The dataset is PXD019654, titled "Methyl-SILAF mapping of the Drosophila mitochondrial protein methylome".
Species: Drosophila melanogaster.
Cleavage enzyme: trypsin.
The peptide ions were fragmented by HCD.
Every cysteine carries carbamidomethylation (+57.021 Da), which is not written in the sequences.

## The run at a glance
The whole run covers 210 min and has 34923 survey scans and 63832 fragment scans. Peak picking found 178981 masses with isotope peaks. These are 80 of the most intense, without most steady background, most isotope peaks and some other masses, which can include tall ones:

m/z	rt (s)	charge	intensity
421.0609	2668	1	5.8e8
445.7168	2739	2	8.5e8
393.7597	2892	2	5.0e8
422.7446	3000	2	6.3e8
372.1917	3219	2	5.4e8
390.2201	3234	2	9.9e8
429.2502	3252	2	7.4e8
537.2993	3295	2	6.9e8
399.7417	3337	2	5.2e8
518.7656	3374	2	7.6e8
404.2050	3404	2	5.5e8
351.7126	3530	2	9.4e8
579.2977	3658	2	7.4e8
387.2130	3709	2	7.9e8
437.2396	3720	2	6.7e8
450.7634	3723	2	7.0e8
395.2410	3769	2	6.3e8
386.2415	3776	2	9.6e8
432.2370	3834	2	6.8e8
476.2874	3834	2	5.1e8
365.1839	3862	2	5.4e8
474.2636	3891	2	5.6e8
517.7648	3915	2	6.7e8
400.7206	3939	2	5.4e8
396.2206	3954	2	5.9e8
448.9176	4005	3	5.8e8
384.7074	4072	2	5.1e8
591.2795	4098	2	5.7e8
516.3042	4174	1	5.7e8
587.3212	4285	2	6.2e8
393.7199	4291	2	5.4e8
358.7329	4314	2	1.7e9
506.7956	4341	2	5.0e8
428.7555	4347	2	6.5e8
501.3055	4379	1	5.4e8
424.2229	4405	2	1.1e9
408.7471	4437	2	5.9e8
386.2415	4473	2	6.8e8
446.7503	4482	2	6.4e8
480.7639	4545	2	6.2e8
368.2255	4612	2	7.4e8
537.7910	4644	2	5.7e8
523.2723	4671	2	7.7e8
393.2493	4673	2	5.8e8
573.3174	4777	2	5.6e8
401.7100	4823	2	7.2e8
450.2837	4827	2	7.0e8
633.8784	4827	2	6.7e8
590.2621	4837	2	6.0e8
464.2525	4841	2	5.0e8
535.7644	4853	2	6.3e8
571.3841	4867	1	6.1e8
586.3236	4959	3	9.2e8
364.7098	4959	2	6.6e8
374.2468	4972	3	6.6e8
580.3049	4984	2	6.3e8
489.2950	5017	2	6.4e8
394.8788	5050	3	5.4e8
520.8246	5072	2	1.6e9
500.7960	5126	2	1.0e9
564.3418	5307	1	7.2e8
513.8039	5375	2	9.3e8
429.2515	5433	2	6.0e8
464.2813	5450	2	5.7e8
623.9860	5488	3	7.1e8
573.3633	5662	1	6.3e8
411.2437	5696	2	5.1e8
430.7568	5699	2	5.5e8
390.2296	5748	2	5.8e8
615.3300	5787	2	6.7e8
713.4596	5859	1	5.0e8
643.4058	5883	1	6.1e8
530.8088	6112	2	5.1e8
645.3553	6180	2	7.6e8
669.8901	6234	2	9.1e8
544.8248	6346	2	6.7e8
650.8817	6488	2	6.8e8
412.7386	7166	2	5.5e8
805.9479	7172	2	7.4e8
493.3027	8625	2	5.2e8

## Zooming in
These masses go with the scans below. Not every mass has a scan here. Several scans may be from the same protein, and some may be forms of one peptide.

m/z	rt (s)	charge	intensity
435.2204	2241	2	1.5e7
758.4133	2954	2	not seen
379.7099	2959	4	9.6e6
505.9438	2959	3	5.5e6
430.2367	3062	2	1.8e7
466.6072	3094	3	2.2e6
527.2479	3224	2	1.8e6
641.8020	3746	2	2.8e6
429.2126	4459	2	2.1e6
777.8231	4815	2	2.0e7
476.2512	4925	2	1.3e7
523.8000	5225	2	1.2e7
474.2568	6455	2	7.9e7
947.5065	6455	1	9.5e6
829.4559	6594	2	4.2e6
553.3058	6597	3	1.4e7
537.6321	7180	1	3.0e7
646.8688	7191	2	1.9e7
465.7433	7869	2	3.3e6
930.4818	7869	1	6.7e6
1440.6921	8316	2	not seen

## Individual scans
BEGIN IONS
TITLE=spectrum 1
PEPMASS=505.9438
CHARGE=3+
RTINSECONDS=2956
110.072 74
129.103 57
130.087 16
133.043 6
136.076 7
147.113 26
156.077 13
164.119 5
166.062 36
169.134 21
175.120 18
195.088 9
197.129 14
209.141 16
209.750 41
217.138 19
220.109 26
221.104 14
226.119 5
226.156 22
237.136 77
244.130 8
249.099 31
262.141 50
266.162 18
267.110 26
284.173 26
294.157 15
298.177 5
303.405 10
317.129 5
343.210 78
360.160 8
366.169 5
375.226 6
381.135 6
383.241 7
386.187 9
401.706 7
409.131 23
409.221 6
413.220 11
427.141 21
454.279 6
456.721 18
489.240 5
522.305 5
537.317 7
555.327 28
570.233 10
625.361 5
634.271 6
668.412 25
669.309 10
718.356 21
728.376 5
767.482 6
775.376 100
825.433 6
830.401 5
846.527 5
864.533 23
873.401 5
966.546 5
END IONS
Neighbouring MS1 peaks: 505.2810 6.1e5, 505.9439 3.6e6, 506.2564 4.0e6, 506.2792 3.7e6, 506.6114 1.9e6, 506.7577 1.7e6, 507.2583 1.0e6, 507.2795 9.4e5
Interpretation: EHCPKPVITAVHK (prob. 99%)
What each peak is:
ion	m/z
immonium H	110.072
y1-H2O	129.103
y1-NH3	130.087
immonium C(cam)	133.043
y1	147.113
b2-H2O	249.099
y2-H2O	266.162
b2	267.110
y2	284.173
b6-H2O++	366.169
y3	383.241
int(CPK)	386.187
b3-H2O	409.131
int(TAVH)	409.221
b3	427.141
y4	454.279
y5-H2O	537.317
y5	555.327
y11++	625.361
y6	668.412
y7	767.482
b7-H2O	830.401
y8-H2O	846.527
y8	864.533

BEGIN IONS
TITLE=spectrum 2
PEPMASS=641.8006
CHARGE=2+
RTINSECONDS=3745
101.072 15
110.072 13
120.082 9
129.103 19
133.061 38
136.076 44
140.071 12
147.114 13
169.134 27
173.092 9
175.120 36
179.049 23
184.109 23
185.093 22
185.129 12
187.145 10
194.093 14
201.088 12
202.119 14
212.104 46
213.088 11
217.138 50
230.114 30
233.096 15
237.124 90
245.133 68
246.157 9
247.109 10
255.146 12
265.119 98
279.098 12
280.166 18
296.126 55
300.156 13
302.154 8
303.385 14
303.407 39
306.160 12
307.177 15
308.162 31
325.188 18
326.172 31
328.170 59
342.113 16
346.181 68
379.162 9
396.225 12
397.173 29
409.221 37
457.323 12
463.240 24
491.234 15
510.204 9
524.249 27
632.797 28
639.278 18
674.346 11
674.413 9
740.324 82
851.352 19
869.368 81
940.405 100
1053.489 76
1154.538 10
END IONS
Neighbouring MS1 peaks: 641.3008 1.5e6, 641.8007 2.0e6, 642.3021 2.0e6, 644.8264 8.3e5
Interpretation: QTLAETDDYAR (prob. 99%)
What each peak is:
ion	m/z
a1	101.072
immonium Y	136.076
int(AE-CO)	173.092
y1	175.120
int(LA)	185.129
int(AE)	201.088
a2	202.119
b2-H2O	212.104
b2-NH3	213.088
b2	230.114
y2	246.157
int(DY)	279.098
b3-H2O	325.188
b3-NH3	326.172
b4-H2O	396.225
y3	409.221
y4	524.249
parent-H2O++	632.797
y5	639.278
y6	740.324
y7-H2O	851.352
y7	869.368
y8	940.405
y9	1053.489
y10	1154.538

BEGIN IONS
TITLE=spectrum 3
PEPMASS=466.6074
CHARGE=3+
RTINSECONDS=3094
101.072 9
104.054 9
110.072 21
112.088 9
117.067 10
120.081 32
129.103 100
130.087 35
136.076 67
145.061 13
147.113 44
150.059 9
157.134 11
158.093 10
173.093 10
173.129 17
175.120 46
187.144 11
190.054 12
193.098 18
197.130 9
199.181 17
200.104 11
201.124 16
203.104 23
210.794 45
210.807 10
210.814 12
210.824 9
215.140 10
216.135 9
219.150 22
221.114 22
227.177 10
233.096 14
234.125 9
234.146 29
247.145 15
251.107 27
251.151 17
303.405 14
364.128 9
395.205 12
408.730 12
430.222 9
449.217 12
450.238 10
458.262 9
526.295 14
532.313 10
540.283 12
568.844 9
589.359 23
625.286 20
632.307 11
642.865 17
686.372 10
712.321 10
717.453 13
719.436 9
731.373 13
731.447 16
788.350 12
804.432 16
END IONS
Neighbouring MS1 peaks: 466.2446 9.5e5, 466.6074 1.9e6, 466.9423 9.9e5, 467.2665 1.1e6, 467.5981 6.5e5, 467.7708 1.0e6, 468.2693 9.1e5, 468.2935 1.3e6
Interpretation: LHRPSKFNAISK (prob. 99%)
What each peak is:
ion	m/z
immonium H	110.072
immonium R-NH3	112.088
immonium F	120.081
y1-H2O	129.103
y1-NH3	130.087
y1	147.113
y4-NH3++	201.124
y2-H2O	216.135
y2	234.146
b2	251.151
b9++	526.295
y5	532.313
y11++	642.865
b6	719.436

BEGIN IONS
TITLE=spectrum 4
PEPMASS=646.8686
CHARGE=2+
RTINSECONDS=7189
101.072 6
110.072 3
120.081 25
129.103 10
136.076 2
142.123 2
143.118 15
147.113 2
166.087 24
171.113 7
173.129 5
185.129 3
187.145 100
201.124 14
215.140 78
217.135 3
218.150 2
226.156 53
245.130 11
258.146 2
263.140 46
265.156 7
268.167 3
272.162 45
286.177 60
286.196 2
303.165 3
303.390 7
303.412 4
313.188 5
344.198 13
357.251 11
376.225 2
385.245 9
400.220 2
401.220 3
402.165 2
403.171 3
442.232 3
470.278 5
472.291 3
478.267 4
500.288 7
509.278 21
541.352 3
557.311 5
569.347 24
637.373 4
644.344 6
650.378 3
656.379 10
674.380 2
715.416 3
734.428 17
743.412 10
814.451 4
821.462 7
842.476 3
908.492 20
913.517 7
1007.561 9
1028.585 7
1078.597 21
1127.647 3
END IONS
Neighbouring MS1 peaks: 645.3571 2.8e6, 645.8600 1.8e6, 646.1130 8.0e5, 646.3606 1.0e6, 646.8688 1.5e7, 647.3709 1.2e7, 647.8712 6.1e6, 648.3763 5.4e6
Interpretation: TLAVSSPKPFVF (prob. 99%)
What each peak is:
ion	m/z
immonium F	120.081
int(AV-CO)	143.118
y1	166.087
int(AV)	171.113
int(LA)	185.129
a2	187.145
b2	215.140
int(PF-CO)	217.135
int(PK)	226.156
int(PF)	245.130
int(AVS)	258.146
y2	265.156
b3-H2O	268.167
b3	286.177
int(SPK)	313.188
int(PFV)	344.198
a4	357.251
b4	385.245
int(SSPK)	400.220
int(PKPF)	470.278
int(KPFV)	472.291
y4	509.278
int(PKPFV)	569.347
y5	637.373
y6	734.428
y7	821.462
y8	908.492
y9	1007.561
b10	1028.585
y10	1078.597
b11	1127.647

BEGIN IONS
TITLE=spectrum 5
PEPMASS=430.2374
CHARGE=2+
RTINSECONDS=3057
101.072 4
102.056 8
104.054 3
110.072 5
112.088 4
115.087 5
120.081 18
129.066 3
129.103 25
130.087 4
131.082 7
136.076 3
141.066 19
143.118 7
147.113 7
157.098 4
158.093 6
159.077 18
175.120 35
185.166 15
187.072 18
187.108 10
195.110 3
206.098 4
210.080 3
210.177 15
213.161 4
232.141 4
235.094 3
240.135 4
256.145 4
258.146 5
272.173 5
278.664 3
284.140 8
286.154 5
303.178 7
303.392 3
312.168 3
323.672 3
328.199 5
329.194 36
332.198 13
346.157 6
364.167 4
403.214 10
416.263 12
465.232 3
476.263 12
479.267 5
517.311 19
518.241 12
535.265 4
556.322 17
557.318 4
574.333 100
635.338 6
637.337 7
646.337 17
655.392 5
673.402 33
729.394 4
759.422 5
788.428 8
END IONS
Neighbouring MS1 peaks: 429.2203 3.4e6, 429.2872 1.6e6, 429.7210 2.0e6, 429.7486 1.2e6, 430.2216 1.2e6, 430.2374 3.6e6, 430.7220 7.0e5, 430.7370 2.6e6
Interpretation: ADVGTLQR (prob. 99%)
What each peak is:
ion	m/z
immonium Q	101.072
immonium R-NH3	112.088
int(VG-CO)	129.103
int(VG)	157.098
y1-NH3	158.093
a2	159.077
y1	175.120
b2	187.072
a3	258.146
y5-H2O++	278.664
y2-NH3	286.154
y2	303.178
y6-H2O++	328.199
y3	416.263
y4	517.311
y5-H2O	556.322
y5	574.333
y6-H2O	655.392
y6	673.402
y7	788.428

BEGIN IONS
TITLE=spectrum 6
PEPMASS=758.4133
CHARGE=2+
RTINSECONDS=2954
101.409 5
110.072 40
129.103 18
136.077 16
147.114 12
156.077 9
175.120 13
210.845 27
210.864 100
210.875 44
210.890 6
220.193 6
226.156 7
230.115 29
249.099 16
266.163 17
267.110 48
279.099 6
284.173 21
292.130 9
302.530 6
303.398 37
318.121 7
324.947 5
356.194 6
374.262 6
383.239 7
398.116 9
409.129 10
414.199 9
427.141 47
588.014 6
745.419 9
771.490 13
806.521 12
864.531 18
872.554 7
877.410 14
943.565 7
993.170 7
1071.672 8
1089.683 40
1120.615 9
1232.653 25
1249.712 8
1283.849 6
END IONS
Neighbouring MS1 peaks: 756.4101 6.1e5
Same neutral mass as scan 1, in a different charge state and at about the same time. The peaks in common include that scan's b2, b3, y1, y2, y3 and y8.
Interpretation: EHCPKPVITAVHK (prob. 99%)
What each peak is:
ion	m/z
immonium H	110.072
y1-H2O	129.103
y1	147.114
b2-H2O	249.099
y2-H2O	266.163
b2	267.110
y2	284.173
y3	383.239
b3-H2O	409.129
b3	427.141
y8	864.531
y10-H2O	1071.672
y10	1089.683
b11	1232.653
y11	1249.712

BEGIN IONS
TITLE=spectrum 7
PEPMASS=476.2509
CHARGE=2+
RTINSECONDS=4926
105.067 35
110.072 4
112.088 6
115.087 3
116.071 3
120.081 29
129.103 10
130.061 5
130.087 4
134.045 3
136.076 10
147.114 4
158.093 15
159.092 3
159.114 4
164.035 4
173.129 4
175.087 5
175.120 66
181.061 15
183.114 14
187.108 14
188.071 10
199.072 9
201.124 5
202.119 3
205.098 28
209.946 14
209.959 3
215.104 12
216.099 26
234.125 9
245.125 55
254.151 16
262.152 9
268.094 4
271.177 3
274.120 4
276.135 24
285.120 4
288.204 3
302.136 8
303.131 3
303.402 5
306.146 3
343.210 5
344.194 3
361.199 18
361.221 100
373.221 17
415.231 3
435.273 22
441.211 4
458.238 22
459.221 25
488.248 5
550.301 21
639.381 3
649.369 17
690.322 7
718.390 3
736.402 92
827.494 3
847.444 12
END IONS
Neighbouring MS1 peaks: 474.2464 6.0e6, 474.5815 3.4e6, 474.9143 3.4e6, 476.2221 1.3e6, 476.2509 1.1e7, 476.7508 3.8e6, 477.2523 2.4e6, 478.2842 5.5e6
Interpretation: SQSVDFLR (prob. 99%)
What each peak is:
ion	m/z
immonium R-NH3	112.088
immonium F	120.081
y1-NH3	158.093
y1	175.120
b2-NH3	199.072
b2	216.099
y2-NH3	271.177
b3-H2O	285.120
y2	288.204
int(SVD)	302.136
b3	303.131
y3	435.273
y4	550.301
y5	649.369
y6-H2O	718.390
y6	736.402

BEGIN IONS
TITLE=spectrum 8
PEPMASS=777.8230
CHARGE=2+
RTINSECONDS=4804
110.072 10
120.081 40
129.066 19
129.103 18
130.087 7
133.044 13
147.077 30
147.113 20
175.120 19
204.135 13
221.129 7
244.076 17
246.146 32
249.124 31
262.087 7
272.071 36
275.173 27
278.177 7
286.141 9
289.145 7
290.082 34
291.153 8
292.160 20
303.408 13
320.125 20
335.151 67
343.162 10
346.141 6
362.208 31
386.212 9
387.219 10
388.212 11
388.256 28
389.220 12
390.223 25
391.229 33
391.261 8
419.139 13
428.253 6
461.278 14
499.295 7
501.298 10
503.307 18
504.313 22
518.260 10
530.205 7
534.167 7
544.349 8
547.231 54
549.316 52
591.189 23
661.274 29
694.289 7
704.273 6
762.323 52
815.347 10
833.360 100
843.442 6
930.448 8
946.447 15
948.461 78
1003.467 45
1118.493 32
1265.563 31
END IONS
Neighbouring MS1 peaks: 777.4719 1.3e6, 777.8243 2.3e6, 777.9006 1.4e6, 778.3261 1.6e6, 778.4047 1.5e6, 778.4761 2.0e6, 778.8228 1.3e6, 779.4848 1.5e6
Interpretation: ECFDGLATNPDCR (prob. 99%)
What each peak is:
ion	m/z
immonium F	120.081
immonium C(cam)	133.044
y1	175.120
a2	262.087
b2-H2O	272.071
int(DGL)	286.141
b2	290.082
int(FDG)	320.125
y2	335.151
b3-H2O	419.139
y4-NH3	530.205
b4-H2O	534.167
y4	547.231
b5-H2O	591.189
y5	661.274
b6-H2O	704.273
y6	762.323
y7-H2O	815.347
y7	833.360
y8	946.447
y9	1003.467
y10	1118.493
y11	1265.563

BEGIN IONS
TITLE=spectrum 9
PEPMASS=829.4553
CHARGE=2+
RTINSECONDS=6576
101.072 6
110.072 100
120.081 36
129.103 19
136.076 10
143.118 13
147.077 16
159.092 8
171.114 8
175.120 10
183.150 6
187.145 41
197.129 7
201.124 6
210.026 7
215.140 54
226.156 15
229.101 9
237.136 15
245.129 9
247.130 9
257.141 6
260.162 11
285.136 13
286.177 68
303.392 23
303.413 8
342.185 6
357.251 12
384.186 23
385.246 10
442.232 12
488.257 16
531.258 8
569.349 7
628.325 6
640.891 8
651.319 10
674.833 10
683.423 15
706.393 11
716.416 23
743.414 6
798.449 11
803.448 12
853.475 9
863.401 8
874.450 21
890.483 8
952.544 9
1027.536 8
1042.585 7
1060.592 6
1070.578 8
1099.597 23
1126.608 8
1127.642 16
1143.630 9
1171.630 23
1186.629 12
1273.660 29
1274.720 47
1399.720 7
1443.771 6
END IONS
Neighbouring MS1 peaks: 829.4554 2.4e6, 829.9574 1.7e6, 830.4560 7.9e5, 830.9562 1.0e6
Compared with scan 4, this peptide measures about 365.17 Da heavier. Shared peaks include scan 4's b2, b3, b4 and b11. Shifted by that mass: scan 4's y1 to 531.258 (y4 here), y4 to 874.450 (y7 here), y6 to 1099.597 (y9 here), y7 to 1186.629 (y10 here), y8 to 1273.660 (y11 here).
Interpretation: TLAVSSPKPFVFHVE (prob. 99%)
What each peak is:
ion	m/z
immonium H	110.072
immonium F	120.081
int(AV-CO)	143.118
int(AV)	171.114
a2	187.145
b2-H2O	197.129
b2	215.140
int(PK)	226.156
int(HV)	237.136
int(PF)	245.129
y2	247.130
int(FH-CO)	257.141
int(FH)	285.136
b3	286.177
a4	357.251
y3	384.186
b4	385.246
y4	531.258
int(PKPFV)	569.349
y11-H2O++	628.325
b13++	706.393
int(PKPFVF)	716.416
y7	874.450
y9	1099.597
b11	1127.642
y10	1186.629
y11	1273.660
b12	1274.720
y13	1443.771

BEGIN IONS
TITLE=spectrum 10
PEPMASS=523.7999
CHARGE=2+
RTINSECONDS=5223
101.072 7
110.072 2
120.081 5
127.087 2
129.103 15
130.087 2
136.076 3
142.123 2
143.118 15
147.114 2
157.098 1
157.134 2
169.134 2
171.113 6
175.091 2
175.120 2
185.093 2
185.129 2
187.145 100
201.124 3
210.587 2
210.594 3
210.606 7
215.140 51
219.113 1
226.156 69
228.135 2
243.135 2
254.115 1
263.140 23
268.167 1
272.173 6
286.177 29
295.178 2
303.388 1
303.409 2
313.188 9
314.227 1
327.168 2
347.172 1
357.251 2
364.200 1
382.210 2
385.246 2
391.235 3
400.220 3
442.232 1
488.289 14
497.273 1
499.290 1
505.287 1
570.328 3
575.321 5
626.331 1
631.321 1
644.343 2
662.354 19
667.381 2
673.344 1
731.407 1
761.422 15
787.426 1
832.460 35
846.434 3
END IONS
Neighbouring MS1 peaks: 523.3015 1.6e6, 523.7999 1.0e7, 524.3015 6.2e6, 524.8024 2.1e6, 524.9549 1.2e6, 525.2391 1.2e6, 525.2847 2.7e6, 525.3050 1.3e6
Against scan 4, the neutral mass is about 246.14 Da lighter. Shared peaks include that scan's b2, b3 and b4. Shifted by that mass: scan 4's y4 to 263.140 (y2 here), y5 to 391.235 (y3 here), y6 to 488.289 (y4 here), y7 to 575.321 (y5 here), y8 to 662.354 (y6 here).
Interpretation: TLAVSSPKPF (prob. 99%)
What each peak is:
ion	m/z
immonium F	120.081
int(AV-CO)	143.118
int(SP-CO)	157.098
int(LA-CO)	157.134
int(AV)	171.113
int(SP)	185.093
int(LA)	185.129
a2	187.145
b2	215.140
int(PK)	226.156
y2	263.140
b3-H2O	268.167
b3	286.177
int(SPK-H2O)	295.178
int(SPK)	313.188
a4	357.251
b4	385.246
y3	391.235
int(SSPK)	400.220
y4	488.289
y5	575.321
y6-H2O	644.343
y6	662.354
y7	761.422
y8	832.460

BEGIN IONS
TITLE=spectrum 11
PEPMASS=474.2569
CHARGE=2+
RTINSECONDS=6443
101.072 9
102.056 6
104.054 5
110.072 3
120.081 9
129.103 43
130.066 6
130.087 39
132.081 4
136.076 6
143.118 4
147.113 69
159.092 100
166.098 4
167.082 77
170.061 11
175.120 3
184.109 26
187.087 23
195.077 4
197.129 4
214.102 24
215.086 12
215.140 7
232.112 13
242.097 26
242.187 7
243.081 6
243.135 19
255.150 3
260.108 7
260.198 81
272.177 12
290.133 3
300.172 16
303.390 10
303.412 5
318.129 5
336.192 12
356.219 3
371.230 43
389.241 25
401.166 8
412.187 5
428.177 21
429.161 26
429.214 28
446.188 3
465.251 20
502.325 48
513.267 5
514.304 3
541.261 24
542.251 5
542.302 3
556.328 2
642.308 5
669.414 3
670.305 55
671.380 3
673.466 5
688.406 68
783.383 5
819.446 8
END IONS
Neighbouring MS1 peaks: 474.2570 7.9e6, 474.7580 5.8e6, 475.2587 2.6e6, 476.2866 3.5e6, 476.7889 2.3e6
Interpretation: QMWLEIK (prob. 99%)
What each peak is:
ion	m/z
a1	101.072
immonium E	102.056
immonium M	104.054
y1-H2O	129.103
y1-NH3	130.087
y1	147.113
immonium W	159.092
int(LE-CO)	215.140
a2	232.112
b2-H2O	242.097
y2-H2O	242.187
b2-NH3	243.081
int(LE)	243.135
b2	260.108
y2	260.198
int(WL-CO)	272.177
int(MW-CO)	290.133
int(WL)	300.172
int(MW)	318.129
y5-NH3++	336.192
int(LEI)	356.219
y3-H2O	371.230
y3	389.241
b3-H2O	428.177
b3-NH3	429.161
int(WLE)	429.214
b3	446.188
parent-H2O++	465.251
y4	502.325
b4-H2O	541.261
b4-NH3	542.251
int(WLEI)	542.302
b5-H2O	670.305
y5-NH3	671.380
y5	688.406
b6-H2O	783.383
y6	819.446

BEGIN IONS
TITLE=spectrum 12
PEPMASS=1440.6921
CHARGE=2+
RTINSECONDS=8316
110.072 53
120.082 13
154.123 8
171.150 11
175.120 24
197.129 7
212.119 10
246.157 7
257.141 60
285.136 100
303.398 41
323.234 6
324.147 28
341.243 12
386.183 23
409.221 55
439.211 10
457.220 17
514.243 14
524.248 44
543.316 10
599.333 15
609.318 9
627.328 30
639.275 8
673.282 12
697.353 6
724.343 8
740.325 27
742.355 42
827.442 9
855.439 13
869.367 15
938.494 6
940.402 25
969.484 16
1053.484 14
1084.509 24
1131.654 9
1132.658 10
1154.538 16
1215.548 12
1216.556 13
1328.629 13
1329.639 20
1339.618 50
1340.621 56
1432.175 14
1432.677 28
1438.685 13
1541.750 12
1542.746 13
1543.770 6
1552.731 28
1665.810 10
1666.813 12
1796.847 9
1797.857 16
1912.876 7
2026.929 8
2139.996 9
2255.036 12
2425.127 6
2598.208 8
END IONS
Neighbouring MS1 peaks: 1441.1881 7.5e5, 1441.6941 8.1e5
Against scan 2, the neutral mass is about 1597.78 Da heavier. Recurring here: that scan's y3, y4, y5, y6, y7, y8, y9 and y10.
Interpretation: HFTAGIDLNDMINVGQTLAETDDYAR (prob. 90%)
What each peak is:
ion	m/z
immonium H	110.072
immonium F	120.082
y1	175.120
y2	246.157
a2	257.141
b2	285.136
b3	386.183
y3	409.221
b4-H2O	439.211
b4	457.220
b5	514.243
y4	524.248
a6	599.333
b6-H2O	609.318
b6	627.328
y5	639.275
b7-H2O	724.343
y6	740.325
b7	742.355
a8	827.442
b8	855.439
y7	869.367
y8	940.402
b9	969.484
y9	1053.484
b10	1084.509
y10	1154.538
b11	1215.548
b11 isotope	1216.556
b12	1328.629
b12 isotope	1329.639
y12	1339.618
y12 isotope	1340.621
parent-NH3++	1432.175
parent-NH3++ isotope	1432.677
y13	1438.685
b14	1541.750
b14 isotope	1542.746
y14	1552.731
y15	1665.810
y15 isotope	1666.813
y16	1796.847
y16 isotope	1797.857

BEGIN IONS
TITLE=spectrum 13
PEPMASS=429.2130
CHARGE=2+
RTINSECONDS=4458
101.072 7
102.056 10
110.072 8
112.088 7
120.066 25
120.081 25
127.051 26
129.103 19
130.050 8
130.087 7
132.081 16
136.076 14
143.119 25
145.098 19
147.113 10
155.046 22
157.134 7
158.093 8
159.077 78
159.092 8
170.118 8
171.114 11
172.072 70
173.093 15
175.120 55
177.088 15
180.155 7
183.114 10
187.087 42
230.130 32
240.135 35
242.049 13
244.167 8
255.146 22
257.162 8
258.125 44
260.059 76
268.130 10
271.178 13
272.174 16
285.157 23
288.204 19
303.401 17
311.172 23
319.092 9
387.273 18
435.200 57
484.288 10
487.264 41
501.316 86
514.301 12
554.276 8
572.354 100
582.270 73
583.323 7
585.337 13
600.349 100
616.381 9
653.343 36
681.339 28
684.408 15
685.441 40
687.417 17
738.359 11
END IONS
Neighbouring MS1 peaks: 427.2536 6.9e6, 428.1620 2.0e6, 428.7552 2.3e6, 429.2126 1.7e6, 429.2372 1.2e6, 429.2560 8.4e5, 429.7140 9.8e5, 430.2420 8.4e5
Interpretation: RYDFVGT (prob. 85%)
What each peak is:
ion	m/z
y1-H2O	102.056
immonium R-NH3	112.088
y1	120.066
immonium F	120.081
immonium Y	136.076
y2-H2O	159.077
y2	177.088
b3	435.200
a4	554.276
b4	582.270
a5	653.343
b5	681.339
b6	738.359

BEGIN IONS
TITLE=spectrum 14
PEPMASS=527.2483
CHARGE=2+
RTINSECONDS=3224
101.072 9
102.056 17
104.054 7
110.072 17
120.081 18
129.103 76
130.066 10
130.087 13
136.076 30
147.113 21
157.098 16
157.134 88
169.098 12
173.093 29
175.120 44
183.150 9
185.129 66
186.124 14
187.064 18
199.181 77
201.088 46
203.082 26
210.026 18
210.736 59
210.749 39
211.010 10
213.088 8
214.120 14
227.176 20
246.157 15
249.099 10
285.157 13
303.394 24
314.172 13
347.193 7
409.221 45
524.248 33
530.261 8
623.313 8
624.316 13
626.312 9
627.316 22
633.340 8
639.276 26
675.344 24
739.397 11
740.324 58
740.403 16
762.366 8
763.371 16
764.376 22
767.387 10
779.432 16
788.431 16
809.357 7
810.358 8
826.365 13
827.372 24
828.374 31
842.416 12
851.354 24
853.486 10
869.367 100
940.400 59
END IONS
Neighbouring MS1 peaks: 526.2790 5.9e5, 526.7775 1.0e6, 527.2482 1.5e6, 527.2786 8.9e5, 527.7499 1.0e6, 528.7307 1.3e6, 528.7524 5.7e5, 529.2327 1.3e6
Compared with scan 2, the neutral mass is about 229.10 Da lighter. Shared peaks include scan 2's y1, y2, y3, y4, y5, y6, y7 and y8.
Interpretation: LAETDDYAR (prob. 99%)
What each peak is:
ion	m/z
immonium E	102.056
immonium Y	136.076
a2	157.134
y1	175.120
b2	185.129
y2	246.157
b3	314.172
y3	409.221
y4	524.248
y5	639.276
y6	740.324
y7-H2O	851.354
y7	869.367
y8	940.400

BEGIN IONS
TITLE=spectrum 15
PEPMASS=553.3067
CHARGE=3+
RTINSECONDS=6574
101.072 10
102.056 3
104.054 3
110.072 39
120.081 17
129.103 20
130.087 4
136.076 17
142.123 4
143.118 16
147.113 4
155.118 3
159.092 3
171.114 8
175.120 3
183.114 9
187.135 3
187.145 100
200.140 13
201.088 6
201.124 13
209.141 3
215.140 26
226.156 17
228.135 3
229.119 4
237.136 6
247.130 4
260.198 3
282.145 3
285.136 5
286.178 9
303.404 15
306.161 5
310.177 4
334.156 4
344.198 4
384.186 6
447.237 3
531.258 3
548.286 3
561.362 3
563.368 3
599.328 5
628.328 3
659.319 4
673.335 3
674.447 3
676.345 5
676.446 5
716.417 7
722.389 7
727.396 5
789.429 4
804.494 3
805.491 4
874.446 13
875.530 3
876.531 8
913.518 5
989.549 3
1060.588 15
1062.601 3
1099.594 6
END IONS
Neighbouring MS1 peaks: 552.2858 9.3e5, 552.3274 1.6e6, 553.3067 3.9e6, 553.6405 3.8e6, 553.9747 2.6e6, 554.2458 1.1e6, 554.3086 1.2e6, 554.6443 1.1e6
Same neutral mass as scan 9, in a different charge state and at about the same time. Shared peaks include that scan's b2, b3, y2, y3, y4, y7 and y9.
Interpretation: TLAVSSPKPFVFHVE (prob. 99%)
What each peak is:
ion	m/z
immonium E	102.056
immonium H	110.072
immonium F	120.081
int(AV-CO)	143.118
int(AV)	171.114
a2	187.145
int(HV-CO)	209.141
b2	215.140
int(PK)	226.156
y2-H2O	229.119
int(HV)	237.136
y2	247.130
int(FH)	285.136
b3	286.178
int(PFV)	344.198
y3	384.186
y4	531.258
y11-H2O++	628.328
int(PKPFVF)	716.417
y13++	722.389
int(PFVFHV)	727.396
y7	874.446
y9	1099.594

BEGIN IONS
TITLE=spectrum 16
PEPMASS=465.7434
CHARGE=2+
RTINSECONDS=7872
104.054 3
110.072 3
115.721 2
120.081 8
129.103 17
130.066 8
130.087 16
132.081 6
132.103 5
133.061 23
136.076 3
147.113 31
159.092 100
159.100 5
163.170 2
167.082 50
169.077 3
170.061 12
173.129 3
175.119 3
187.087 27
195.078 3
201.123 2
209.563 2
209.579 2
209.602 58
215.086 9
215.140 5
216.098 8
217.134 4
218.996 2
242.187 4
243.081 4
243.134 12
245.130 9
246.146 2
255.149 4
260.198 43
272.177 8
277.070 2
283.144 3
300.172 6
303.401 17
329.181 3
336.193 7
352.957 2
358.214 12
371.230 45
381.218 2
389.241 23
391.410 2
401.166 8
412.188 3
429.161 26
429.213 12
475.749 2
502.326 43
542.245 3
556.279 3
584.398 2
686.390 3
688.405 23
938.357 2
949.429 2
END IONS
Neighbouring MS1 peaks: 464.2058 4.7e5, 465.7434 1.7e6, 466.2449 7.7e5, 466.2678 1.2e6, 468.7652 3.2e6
Against scan 11, the neutral mass is about 17.03 Da lighter. Recurring here: that scan's y1, y2, y3, y4 and y5. Shifted by that mass: that scan's b2 to 243.081, b3 to 429.161.
Interpretation: [Gln->pyro-Glu]-QMWLEIK (prob. 99%)
What each peak is:
ion	m/z
immonium M	104.054
y1-H2O	129.103
y1-NH3	130.087
y1	147.113
immonium W	159.092
a2	215.086
int(LE-CO)	215.140
y2-H2O	242.187
b2	243.081
int(LE)	243.134
y2	260.198
int(WL-CO)	272.177
int(WL)	300.172
y5-NH3++	336.193
y3-H2O	371.230
y3	389.241
a3	401.166
b3	429.161
int(WLE)	429.213
y4	502.326
b4	542.245
y5	688.405

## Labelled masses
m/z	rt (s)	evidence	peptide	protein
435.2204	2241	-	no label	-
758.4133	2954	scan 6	EHCPKPVITAVHK	Delta(3,5)-Delta(2,4)-dienoyl-CoA isomerase, mitochondrial (Q9W5W8)
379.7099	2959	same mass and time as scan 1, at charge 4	EHCPKPVITAVHK	Delta(3,5)-Delta(2,4)-dienoyl-CoA isomerase, mitochondrial (Q9W5W8)
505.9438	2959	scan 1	EHCPKPVITAVHK	Delta(3,5)-Delta(2,4)-dienoyl-CoA isomerase, mitochondrial (Q9W5W8)
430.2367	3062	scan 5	ADVGTLQR	Delta(3,5)-Delta(2,4)-dienoyl-CoA isomerase, mitochondrial (Q9W5W8)
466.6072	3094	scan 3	LHRPSKFNAISK	Delta(3,5)-Delta(2,4)-dienoyl-CoA isomerase, mitochondrial (Q9W5W8)
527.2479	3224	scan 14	LAETDDYAR	Delta(3,5)-Delta(2,4)-dienoyl-CoA isomerase, mitochondrial (Q9W5W8)
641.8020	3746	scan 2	QTLAETDDYAR	Delta(3,5)-Delta(2,4)-dienoyl-CoA isomerase, mitochondrial (Q9W5W8)
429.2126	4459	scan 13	RYDFVGT	fh
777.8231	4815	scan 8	ECFDGLATNPDCR	Delta(3,5)-Delta(2,4)-dienoyl-CoA isomerase, mitochondrial (Q9W5W8)
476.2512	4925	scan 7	SQSVDFLR	fh
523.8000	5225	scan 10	TLAVSSPKPF	Delta(3,5)-Delta(2,4)-dienoyl-CoA isomerase, mitochondrial (Q9W5W8)
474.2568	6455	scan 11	QMWLEIK	Delta(3,5)-Delta(2,4)-dienoyl-CoA isomerase, mitochondrial (Q9W5W8)
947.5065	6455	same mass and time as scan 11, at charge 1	QMWLEIK	Delta(3,5)-Delta(2,4)-dienoyl-CoA isomerase, mitochondrial (Q9W5W8)
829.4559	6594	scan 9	TLAVSSPKPFVFHVE	Delta(3,5)-Delta(2,4)-dienoyl-CoA isomerase, mitochondrial (Q9W5W8)
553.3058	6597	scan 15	TLAVSSPKPFVFHVE	Delta(3,5)-Delta(2,4)-dienoyl-CoA isomerase, mitochondrial (Q9W5W8)
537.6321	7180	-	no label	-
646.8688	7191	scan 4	TLAVSSPKPFVF	Delta(3,5)-Delta(2,4)-dienoyl-CoA isomerase, mitochondrial (Q9W5W8)
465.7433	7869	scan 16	[Gln->pyro-Glu]-QMWLEIK	Delta(3,5)-Delta(2,4)-dienoyl-CoA isomerase, mitochondrial (Q9W5W8)
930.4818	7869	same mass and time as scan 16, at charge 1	[Gln->pyro-Glu]-QMWLEIK	Delta(3,5)-Delta(2,4)-dienoyl-CoA isomerase, mitochondrial (Q9W5W8)
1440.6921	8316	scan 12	HFTAGIDLNDMINVGQTLAETDDYAR	Delta(3,5)-Delta(2,4)-dienoyl-CoA isomerase, mitochondrial (Q9W5W8)

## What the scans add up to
- Scans 1, 2, 3, 4, 5, 6, 8, 9, 10, 11, 12, 14, 15 and 16: 11 peptides of Delta(3,5)-Delta(2,4)-dienoyl-CoA isomerase, mitochondrial (Dmel\CG9577, Q9W5W8). These scans cover residues 42-88, 98-123, 143-155 and 190-197 of its 312 residues.
- Scans 7 and 13: 2 peptides of Frataxin homolog, mitochondrial (fh, Q9W385). These scans cover residues 143-149 and 178-185 of its 190 residues.